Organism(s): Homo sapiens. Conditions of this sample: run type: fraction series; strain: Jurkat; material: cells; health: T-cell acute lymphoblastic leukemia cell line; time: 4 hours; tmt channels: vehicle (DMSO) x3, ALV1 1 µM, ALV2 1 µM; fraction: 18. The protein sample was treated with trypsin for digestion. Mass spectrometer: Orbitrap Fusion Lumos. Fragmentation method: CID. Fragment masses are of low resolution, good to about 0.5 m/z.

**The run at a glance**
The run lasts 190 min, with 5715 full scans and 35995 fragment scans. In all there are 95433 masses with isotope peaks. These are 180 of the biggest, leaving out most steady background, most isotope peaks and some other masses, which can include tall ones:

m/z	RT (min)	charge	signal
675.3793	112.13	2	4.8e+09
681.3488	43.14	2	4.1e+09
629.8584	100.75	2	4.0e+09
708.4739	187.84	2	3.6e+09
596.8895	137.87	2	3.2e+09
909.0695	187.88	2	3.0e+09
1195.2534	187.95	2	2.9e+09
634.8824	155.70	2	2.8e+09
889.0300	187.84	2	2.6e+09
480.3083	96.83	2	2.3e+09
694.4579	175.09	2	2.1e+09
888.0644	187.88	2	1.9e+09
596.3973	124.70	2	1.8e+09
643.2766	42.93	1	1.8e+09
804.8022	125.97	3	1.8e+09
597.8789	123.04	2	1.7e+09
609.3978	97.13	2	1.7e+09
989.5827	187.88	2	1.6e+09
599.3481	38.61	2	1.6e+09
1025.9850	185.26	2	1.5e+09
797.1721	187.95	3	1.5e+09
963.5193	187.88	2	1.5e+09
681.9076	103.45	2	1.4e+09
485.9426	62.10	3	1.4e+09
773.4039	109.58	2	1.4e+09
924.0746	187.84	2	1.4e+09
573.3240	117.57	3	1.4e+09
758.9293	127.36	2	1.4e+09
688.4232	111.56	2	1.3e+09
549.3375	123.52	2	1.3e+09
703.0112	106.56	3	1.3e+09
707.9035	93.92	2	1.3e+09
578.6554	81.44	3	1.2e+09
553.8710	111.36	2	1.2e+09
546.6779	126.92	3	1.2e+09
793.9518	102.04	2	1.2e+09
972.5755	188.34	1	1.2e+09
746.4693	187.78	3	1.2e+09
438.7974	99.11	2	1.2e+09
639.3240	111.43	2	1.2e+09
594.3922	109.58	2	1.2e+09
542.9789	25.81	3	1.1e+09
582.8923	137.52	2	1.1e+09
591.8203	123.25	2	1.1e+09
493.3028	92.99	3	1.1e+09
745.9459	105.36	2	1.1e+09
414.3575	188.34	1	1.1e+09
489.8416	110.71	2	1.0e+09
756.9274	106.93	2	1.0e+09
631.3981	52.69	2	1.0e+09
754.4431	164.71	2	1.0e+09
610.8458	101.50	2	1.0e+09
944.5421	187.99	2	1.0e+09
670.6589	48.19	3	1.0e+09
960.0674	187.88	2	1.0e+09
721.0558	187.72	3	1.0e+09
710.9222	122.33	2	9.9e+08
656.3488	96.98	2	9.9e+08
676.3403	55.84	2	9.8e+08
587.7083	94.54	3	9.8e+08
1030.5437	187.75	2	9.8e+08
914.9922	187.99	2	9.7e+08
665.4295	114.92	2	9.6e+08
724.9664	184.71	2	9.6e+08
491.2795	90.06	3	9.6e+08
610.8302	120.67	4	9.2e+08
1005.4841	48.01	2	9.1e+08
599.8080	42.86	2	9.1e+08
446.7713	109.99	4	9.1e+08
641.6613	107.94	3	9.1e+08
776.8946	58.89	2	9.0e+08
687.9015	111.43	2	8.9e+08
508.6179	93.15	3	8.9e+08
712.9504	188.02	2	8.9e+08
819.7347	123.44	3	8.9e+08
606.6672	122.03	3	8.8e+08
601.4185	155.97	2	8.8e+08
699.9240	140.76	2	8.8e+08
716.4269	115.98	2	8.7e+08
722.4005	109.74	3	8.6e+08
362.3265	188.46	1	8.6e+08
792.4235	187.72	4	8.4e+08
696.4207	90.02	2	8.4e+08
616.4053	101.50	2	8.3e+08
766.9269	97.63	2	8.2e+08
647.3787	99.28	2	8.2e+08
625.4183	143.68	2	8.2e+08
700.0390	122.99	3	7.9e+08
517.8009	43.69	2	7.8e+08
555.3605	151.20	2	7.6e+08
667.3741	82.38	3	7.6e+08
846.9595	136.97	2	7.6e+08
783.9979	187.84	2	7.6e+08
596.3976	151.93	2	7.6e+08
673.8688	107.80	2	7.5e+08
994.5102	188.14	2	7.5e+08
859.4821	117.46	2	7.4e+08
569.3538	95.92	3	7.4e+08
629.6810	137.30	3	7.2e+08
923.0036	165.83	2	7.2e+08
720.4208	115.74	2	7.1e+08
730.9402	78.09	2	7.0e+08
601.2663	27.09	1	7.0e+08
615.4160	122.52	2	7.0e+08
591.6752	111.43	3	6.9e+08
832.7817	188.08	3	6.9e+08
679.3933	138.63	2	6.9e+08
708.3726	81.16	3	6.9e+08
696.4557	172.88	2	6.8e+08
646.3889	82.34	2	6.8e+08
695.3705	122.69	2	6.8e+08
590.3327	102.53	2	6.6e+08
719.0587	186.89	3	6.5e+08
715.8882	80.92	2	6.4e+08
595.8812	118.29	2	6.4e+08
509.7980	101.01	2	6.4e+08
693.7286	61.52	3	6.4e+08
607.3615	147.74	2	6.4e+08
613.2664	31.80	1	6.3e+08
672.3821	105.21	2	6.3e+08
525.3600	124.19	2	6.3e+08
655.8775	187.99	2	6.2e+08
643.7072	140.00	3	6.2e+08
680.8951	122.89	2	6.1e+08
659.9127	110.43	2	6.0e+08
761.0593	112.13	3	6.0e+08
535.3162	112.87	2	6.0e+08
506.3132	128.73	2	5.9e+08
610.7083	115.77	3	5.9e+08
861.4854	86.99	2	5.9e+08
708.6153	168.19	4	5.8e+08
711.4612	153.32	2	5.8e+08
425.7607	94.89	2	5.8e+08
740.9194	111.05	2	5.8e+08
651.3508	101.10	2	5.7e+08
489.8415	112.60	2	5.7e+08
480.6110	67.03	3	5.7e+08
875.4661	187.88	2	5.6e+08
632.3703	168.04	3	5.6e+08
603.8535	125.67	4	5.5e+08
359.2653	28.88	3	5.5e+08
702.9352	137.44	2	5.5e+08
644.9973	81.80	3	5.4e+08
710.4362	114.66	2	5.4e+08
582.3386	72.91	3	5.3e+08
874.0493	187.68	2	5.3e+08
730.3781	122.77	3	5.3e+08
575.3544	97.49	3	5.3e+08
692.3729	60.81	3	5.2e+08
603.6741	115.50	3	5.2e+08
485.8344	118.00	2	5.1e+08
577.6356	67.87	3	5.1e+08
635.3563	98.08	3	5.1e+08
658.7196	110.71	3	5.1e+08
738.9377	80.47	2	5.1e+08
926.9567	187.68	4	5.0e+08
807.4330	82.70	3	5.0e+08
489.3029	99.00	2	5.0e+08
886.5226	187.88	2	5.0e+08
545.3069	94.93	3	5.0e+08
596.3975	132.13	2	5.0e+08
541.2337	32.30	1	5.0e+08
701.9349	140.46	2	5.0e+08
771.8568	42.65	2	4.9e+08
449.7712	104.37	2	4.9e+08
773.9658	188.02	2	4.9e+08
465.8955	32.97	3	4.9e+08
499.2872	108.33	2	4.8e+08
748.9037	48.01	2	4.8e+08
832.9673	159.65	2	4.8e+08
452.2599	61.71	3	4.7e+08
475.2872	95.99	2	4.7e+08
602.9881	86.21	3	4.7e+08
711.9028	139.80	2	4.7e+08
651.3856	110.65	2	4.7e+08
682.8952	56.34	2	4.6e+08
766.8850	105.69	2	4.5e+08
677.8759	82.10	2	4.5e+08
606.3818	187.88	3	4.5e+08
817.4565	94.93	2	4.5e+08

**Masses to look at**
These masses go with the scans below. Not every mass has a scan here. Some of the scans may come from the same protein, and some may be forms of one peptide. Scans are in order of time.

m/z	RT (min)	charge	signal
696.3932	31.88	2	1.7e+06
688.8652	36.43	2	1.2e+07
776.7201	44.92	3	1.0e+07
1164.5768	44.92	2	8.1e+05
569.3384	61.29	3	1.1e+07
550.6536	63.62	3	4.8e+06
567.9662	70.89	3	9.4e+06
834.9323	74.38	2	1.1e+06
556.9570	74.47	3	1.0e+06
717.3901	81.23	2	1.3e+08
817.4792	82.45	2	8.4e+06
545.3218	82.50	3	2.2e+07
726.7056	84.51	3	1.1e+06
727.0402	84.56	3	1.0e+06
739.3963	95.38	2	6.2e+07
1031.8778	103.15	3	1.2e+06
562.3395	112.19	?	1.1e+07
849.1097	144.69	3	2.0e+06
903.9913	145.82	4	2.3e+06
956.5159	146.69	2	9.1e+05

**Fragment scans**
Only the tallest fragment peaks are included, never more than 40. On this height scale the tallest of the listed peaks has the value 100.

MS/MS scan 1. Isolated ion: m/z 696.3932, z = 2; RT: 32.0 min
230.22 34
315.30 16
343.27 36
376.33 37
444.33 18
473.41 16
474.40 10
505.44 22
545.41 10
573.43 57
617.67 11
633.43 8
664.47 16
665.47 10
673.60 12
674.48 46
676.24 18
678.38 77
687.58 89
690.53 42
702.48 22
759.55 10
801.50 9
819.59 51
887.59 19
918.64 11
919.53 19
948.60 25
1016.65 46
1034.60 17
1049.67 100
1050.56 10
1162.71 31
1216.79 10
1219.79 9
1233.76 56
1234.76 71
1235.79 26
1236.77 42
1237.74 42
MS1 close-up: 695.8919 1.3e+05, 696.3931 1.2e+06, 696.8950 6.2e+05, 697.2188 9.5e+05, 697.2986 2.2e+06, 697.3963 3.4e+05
First choice: (tmt)-LTEEGQEK(tmt)
How sure: 0.99
Also possible: none close
From: Nuclear speckle splicing regulatory protein 1 (NSRP1, Q9H0G5)
Fragment annotation:
a1	315.30
b1	343.27
y1	376.33
b2	444.33
y2	505.44
a3	545.41
b3	573.43
y3	633.43
parent-H2O++	687.58
y4	690.53
b4	702.48
b5	759.55
y5-H2O	801.50
y5	819.59
b6	887.59
y6	948.60
b7	1016.65
y7	1049.67
y7 isotope	1050.56

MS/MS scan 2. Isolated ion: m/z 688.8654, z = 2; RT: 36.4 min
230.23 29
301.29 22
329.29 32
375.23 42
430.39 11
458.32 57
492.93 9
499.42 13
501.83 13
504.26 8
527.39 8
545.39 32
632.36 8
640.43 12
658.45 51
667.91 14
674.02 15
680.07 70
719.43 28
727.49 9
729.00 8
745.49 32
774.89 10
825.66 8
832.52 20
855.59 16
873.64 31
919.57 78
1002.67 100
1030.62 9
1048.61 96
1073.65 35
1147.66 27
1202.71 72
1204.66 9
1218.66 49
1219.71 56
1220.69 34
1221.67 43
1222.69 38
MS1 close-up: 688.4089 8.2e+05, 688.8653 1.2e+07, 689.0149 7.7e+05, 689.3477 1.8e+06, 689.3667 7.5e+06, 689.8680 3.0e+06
First choice: (tmt)-VESLSQEAER
How sure: 0.99
Also possible: none close
From: Charged multivesicular body protein 7 (CHMP7, Q8WUX9)
Fragment annotation:
a1	301.29
b1	329.29
y3	375.23
a2	430.39
b2	458.32
y4	504.26
b3-H2O	527.39
b3	545.39
y5	632.36
b4-H2O	640.43
b4	658.45
parent-H2O++	680.07
y6	719.43
b5-H2O	727.49
b5	745.49
y7	832.52
b6-H2O	855.59
b6	873.64
y8	919.57
b7	1002.67
y9-H2O	1030.62
y9	1048.61
b8	1073.65
b9	1202.71

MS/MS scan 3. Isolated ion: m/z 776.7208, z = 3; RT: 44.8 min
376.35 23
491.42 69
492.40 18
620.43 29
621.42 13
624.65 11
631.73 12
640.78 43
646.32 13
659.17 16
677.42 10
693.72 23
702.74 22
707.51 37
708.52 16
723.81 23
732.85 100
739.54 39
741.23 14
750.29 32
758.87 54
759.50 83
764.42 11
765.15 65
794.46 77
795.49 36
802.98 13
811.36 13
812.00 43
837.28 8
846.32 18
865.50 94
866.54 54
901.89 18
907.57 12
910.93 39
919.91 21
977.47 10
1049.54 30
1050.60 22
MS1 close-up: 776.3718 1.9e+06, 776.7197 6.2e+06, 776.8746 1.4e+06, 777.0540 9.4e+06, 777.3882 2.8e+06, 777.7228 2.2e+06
First choice: (tmt)-SSSADSTPSPTSSLSSEDK(tmt)
How sure: 0.99
Also possible: none close
From: Protein Daple (CCDC88C, Q9P219)
Fragment annotation:
y1	376.35
y2	491.42
y2 isotope	492.40
y3	620.43
y3 isotope	621.42
b11++	624.65
y10++	640.78
b5	677.42
y4	707.51
y4 isotope	708.52
y12++	732.85
b6	764.42
y5	794.46
y5 isotope	795.49
b15++	811.36
b7	865.50
b7 isotope	866.54
y6	907.57
y16++ or b17++	919.91
b9	1049.54
b9 isotope	1050.60

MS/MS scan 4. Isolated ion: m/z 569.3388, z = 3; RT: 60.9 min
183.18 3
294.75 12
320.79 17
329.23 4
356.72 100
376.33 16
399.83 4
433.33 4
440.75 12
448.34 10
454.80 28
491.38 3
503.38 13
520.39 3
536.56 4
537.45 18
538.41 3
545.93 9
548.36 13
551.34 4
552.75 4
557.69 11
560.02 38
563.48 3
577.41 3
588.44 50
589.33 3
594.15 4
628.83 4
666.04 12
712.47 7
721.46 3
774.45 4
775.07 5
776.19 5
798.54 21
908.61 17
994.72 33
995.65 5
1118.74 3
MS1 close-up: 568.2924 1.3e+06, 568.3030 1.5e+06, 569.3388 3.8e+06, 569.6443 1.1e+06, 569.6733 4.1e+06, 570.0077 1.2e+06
First choice: (tmt)-RPNDPVPIPDK(tmt)
How sure: 0.99
Also possible: none close
From: Sin3 histone deacetylase corepressor complex component SDS3 (SUDS3, Q9H7L9)
Fragment annotation:
y3++	294.75
b4++	356.72
y1	376.33
y5++	399.83
y6-NH3++ or y6-H2O++	440.75
b6++	454.80
y2	491.38
b7++	503.38
b8++	560.02
parent-H2O+++	563.48
y3	588.44
y3 isotope	589.33
b10++	666.04
b4	712.47
y5	798.54
b6	908.61
y7	994.72
y7 isotope	995.65
b8	1118.74

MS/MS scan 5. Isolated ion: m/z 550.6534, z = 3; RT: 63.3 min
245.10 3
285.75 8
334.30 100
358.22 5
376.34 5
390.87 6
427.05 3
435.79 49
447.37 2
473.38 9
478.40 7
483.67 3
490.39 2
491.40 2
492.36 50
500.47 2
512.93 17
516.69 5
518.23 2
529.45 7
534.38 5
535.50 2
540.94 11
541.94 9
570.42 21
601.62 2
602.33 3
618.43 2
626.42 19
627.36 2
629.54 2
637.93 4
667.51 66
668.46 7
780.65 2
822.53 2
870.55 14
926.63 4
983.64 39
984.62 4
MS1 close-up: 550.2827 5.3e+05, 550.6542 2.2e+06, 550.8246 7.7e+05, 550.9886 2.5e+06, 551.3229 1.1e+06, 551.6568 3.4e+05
First choice: (tmt)-NPNAPM(ox)LPPPK(tmt)
How sure: 0.99
Also possible: none close
From: U2 snRNP-associated SURP motif-containing protein (U2SURP, O15042)
Fragment annotation:
y3++	285.75
y4++	334.30
y1	376.34
y5++	390.87
b6++	435.79
y2	473.38
b7++	492.36
y7++	512.93
b8++	540.94
y3	570.42
b4	626.42
b4 isotope	627.36
b10++	637.93
y4	667.51
y4 isotope	668.46
y5	780.65
b6	870.55
b7	983.64
b7 isotope	984.62

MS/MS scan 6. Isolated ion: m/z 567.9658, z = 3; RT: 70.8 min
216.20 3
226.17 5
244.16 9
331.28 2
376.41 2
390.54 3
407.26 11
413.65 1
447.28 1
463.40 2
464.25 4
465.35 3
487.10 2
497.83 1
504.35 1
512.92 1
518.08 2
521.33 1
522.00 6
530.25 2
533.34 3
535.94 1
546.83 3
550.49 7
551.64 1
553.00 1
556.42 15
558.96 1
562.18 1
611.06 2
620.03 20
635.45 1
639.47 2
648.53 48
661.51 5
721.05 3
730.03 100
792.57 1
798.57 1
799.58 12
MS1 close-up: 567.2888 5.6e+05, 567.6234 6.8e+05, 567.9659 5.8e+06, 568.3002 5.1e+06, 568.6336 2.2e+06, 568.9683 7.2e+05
First choice: NEYGPVLHMPTSK(tmt)
How sure: 0.99
Also possible: none close
From: Pleiotropic regulator 1 (PLRG1, O43660)
Fragment annotation:
a2	216.20
b2-H2O	226.17
b2	244.16
b3	407.26
b4	464.25
y11+++	487.10
y7++	522.00
a5	533.34
y9++	620.03
y10++	648.53
y4	661.51
y11-H2O++	721.05
y11++	730.03

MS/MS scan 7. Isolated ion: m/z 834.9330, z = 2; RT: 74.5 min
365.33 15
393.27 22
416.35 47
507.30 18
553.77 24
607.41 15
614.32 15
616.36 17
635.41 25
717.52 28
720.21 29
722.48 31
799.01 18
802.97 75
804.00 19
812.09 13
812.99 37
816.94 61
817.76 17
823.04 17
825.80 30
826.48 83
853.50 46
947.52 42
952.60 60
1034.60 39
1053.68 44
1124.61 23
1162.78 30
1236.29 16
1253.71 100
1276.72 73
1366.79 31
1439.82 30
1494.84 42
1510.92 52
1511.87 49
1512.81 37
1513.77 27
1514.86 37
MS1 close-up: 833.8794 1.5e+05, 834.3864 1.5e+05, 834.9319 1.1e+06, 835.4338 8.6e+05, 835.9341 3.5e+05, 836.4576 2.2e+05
First choice: (tmt)-YNQSMVTAELQR
How sure: 0.99
Also possible: none close
From: Tubulin polyglutamylase TTLL5 (TTLL5, Q6EMB2)
Fragment annotation:
a1	365.33
b1	393.27
y3	416.35
b2	507.30
a3	607.41
y5	616.36
b3	635.41
y6	717.52
b4	722.48
parent-H2O++	825.80
b5	853.50
y8	947.52
b6	952.60
y9	1034.60
b7	1053.68
b8	1124.61
y10	1162.78
b9	1253.71
y11	1276.72
b10	1366.79
b11	1494.84

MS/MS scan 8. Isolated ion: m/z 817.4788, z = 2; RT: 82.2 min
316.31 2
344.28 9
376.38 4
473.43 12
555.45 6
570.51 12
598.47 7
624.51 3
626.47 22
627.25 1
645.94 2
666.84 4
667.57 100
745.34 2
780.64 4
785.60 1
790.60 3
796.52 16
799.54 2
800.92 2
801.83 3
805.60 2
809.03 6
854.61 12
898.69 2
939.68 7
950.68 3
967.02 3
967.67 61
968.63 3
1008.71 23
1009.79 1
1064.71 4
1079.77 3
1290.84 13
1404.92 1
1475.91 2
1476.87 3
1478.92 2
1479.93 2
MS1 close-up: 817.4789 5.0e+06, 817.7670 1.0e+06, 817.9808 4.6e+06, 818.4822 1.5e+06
Relative to scan 5, the neutral mass is about 16.00 Da lighter. Shared peaks include that scan's b4, y1, y2, y3, y4 and y5. Shifted by that mass: that scan's b6 to 854.61, b7 to 967.67.
First choice: (tmt)-NPNAPMLPPPK(tmt)
How sure: 0.99
Also possible: none close
From: U2 snRNP-associated SURP motif-containing protein (U2SURP, O15042)
Fragment annotation:
a1	316.31
b1	344.28
y1	376.38
y2	473.43
b3	555.45
y3	570.51
a4	598.47
b4	626.47
y4	667.57
y5	780.64
b6	854.61
a7	939.68
b7-NH3	950.68
b7	967.67
b7 isotope	968.63
y7	1008.71
y7 isotope	1009.79
b8	1064.71
y8	1079.77
y10	1290.84

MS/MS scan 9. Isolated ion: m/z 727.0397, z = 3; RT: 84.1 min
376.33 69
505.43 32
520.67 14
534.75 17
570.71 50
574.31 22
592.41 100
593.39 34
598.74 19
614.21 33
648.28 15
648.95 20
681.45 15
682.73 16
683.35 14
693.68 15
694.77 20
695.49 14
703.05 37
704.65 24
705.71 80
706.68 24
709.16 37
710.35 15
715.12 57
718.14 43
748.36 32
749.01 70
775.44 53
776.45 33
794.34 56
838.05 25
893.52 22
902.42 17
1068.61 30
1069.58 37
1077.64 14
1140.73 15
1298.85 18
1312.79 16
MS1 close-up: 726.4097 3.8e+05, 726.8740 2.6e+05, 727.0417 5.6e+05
First choice: (tmt)-DDLSDPPVASSC(cam)ISEK(tmt) isolated at M+1
How sure: 0.90
Also possible: none close
From: Spindle and kinetochore-associated protein 3 (SKA3, Q8IX90)
Fragment annotation:
y1	376.33
y2	505.43
y7++	520.67
b8++	534.75
b9++	570.71
y3-H2O	574.31
y3	592.41
y3 isotope	593.39
b10++	614.21
b5	775.44
b5 isotope	776.45
b13++	794.34
b15++	902.42
b8	1068.61

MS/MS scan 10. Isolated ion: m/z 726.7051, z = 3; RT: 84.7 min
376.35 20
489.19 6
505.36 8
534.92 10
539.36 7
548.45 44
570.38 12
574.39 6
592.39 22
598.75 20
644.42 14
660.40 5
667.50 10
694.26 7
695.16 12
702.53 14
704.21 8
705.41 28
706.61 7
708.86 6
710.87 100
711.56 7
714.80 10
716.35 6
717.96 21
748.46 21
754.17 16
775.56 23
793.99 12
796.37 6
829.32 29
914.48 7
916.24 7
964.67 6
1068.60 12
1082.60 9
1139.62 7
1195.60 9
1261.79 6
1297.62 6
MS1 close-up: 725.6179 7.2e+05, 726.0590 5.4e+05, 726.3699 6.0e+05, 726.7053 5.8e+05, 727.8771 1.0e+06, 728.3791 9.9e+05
First choice: (tmt)-DDLSDPPVASSC(cam)ISEK(tmt)
How sure: 0.99
Also possible: none close
From: Spindle and kinetochore-associated protein 3 (SKA3, Q8IX90)
Fragment annotation:
y1	376.35
y2	505.36
b8++	534.92
b9++	570.38
y3-H2O	574.39
y3	592.39
b4	660.40
y11++	702.53
y4	705.41
b5	775.56
b13++	793.99
b8	1068.60
b9	1139.62

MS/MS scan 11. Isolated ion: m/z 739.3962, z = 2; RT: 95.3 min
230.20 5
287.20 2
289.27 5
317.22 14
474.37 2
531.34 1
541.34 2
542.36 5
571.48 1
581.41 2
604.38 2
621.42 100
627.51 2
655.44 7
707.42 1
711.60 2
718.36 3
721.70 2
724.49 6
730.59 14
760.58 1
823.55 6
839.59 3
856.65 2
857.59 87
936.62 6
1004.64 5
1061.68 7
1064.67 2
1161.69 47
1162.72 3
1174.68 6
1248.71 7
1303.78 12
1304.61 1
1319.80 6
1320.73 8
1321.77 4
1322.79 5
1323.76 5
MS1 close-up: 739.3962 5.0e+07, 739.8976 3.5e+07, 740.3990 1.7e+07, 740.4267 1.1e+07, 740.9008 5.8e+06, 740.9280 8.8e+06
First choice: (tmt)-SPQLSDFGLER
How sure: 0.99
Also possible: none close
From: Spindle and kinetochore-associated protein 3 (SKA3, Q8IX90)
Fragment annotation:
y2-NH3	287.20
a1	289.27
b1	317.22
y4	474.37
b3	542.36
y10++	581.41
y5-NH3	604.38
y5	621.42
a4	627.51
b4	655.44
y6-H2O	718.36
b5-H2O	724.49
parent-H2O++	730.59
y7	823.55
b6-H2O	839.59
b6	857.59
y8	936.62
b7	1004.64
b8	1061.68
y9	1064.67
y10	1161.69
y10 isotope	1162.72
b9	1174.68
b10	1303.78
b10 isotope	1304.61

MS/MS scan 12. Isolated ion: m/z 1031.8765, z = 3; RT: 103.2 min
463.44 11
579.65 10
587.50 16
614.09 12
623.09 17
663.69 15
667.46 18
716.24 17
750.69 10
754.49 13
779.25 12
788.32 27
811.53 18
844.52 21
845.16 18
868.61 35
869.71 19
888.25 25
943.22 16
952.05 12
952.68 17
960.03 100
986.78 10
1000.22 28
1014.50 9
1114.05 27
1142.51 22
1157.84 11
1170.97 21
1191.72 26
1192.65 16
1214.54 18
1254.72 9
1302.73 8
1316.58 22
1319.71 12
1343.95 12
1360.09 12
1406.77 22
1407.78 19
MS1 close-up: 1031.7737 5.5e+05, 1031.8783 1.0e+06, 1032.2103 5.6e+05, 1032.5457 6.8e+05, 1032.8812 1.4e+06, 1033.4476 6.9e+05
First choice: (tmt)-K(tmt)PESSGISVSSGLSQC(cam)YGGSGFSK(tmt)
How sure: 0.99
Also possible: none close
From: Forkhead box protein N3 (FOXN3, O00409)
Fragment annotation:
y2	463.44
b7++	579.65
b1	587.50
b8++	623.09
y4	667.46
b10++	716.24
y5	754.49
b12-H2O++	779.25
b12++	788.32
y6	811.53
b13++	844.52
y7	868.61
y7 isotope	869.71
b14++	888.25
b15-H2O++	943.22
b15++	952.05
y17-H2O++	960.03
b17++	1114.05
b18++	1142.51
b7	1157.84
b19++	1170.97
y9	1191.72
y9 isotope	1192.65
b20++	1214.54
y10-NH3	1302.73
b22++	1316.58
y10	1319.71
b9	1343.95
b23++	1360.09
y11	1406.77
y11 isotope	1407.78

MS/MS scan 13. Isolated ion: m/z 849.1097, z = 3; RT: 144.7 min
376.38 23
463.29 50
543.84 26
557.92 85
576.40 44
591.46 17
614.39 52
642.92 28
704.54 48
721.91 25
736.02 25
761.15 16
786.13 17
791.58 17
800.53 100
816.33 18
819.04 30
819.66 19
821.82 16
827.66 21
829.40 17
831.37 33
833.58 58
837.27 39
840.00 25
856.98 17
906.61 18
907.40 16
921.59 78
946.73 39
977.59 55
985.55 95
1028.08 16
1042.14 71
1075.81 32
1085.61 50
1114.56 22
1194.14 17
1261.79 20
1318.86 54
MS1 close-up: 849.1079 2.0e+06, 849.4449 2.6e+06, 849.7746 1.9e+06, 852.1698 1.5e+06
First choice: (tmt)-QSMNESAHLGWELEQLSK(tmt)
How sure: 0.99
Also possible: none close
From: Protein Daple (CCDC88C, Q9P219)
Fragment annotation:
y1	376.38
y2	463.29
b8++	557.92
b3 or y3	576.40
b9++	614.39
b10++	642.92
y4	704.54
b11++	736.02
b12-H2O++ or a5	791.58
b12++	800.53
y5	833.58
b13++	856.98
b6	906.61
b14++	921.59
y6	946.73
b7	977.59
b15++ or y15++	985.55
b16++	1042.14
y7	1075.81
b17++	1085.61
b8	1114.56
y8	1261.79
y9	1318.86

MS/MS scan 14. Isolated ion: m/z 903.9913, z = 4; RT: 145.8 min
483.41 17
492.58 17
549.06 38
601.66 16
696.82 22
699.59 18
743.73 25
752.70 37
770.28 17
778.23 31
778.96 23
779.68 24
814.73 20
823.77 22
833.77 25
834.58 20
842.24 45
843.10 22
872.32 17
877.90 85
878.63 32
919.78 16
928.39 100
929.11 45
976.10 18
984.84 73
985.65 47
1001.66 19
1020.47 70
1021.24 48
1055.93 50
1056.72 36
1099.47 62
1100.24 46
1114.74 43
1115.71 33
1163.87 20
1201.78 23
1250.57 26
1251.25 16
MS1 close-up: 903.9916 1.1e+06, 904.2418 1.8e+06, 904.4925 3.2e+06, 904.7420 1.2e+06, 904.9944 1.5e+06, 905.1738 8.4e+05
First choice: (tmt)-LQVENSTLSSQSAALTAQYTLLQNHHTAK(tmt)
How sure: 0.90
Also possible: none close
From: Protein Daple (CCDC88C, Q9P219)
Fragment annotation:
b4	699.59
y11++	778.23
b14-H2O++	814.73
b14++	823.77
y12++	842.24
y14++	928.39
y15++	984.84
b7	1001.66
y16++	1020.47
y17++	1055.93
y18++	1099.47
b8	1114.74
b8 isotope	1115.71
b9	1201.78
y21++	1250.57

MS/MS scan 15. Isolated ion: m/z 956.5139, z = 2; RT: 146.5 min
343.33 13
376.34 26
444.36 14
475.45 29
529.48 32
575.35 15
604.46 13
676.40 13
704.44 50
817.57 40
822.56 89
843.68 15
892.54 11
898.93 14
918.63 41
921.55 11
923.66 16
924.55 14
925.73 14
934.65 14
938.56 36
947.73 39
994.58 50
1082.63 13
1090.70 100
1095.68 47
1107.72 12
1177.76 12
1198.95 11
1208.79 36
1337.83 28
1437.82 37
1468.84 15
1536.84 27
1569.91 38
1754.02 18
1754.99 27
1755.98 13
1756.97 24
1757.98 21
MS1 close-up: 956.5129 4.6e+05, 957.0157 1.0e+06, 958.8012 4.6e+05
First choice: (tmt)-LTMELTGDSMEVK(tmt)
How sure: 0.99
Also possible: none close
From: Sin3 histone deacetylase corepressor complex component SDS3 (SUDS3, Q9H7L9)
Fragment annotation:
b1	343.33
y1	376.34
b2	444.36
y2	475.45
b3	575.35
y3	604.46
a4	676.40
b4	704.44
b5	817.57
y5	822.56
b6	918.63
parent-H2O++	947.73
y7	994.58
b8	1090.70
y8	1095.68
b9	1177.76
y9	1208.79
y10	1337.83
b11	1437.82
y11	1468.84
b12	1536.84
y12	1569.91

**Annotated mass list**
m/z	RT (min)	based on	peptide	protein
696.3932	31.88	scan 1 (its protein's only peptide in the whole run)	(tmt)-LTEEGQEK(tmt)	NSRP1 (rests on one peptide)
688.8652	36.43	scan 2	(tmt)-VESLSQEAER	CHMP7
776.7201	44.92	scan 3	(tmt)-SSSADSTPSPTSSLSSEDK(tmt)	CCDC88C
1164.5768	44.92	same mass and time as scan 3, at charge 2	(tmt)-SSSADSTPSPTSSLSSEDK(tmt)	CCDC88C
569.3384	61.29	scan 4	(tmt)-RPNDPVPIPDK(tmt)	SUDS3
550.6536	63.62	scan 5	(tmt)-NPNAPM(ox)LPPPK(tmt)	U2SURP
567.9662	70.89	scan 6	NEYGPVLHMPTSK(tmt)	PLRG1
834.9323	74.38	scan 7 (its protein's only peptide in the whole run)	(tmt)-YNQSMVTAELQR	TTLL5 (rests on one peptide)
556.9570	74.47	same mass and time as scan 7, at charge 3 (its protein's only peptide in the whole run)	(tmt)-YNQSMVTAELQR	TTLL5 (rests on one peptide)
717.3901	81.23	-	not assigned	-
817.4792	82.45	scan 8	(tmt)-NPNAPMLPPPK(tmt)	U2SURP
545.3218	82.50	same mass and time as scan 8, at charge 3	(tmt)-NPNAPMLPPPK(tmt)	U2SURP
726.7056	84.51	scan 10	(tmt)-DDLSDPPVASSC(cam)ISEK(tmt)	SKA3
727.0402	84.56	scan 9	(tmt)-DDLSDPPVASSC(cam)ISEK(tmt) isolated at M+1	SKA3
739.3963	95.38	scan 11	(tmt)-SPQLSDFGLER	SKA3
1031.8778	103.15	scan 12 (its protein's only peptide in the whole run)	(tmt)-K(tmt)PESSGISVSSGLSQC(cam)YGGSGFSK(tmt)	FOXN3 (rests on one peptide)
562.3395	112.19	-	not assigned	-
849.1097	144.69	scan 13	(tmt)-QSMNESAHLGWELEQLSK(tmt)	CCDC88C
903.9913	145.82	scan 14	(tmt)-LQVENSTLSSQSAALTAQYTLLQNHHTAK(tmt)	CCDC88C
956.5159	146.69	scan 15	(tmt)-LTMELTGDSMEVK(tmt)	SUDS3

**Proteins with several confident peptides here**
- Scans 3, 13 and 14: 3 peptides of Protein Daple (CCDC88C, Q9P219). These scans cover residues 231-249, 424-441 and 1118-1146 of its 2028 residues.
- Scans 4 and 15: 2 peptides of Sin3 histone deacetylase corepressor complex component SDS3 (SUDS3, Q9H7L9). These scans cover residues 166-178 and 188-198 of its 328 residues.
- Scans 9, 10 and 11: 2 peptides of Spindle and kinetochore-associated protein 3 (SKA3, Q8IX90). These scans cover residues 136-151 and 155-165 of its 412 residues.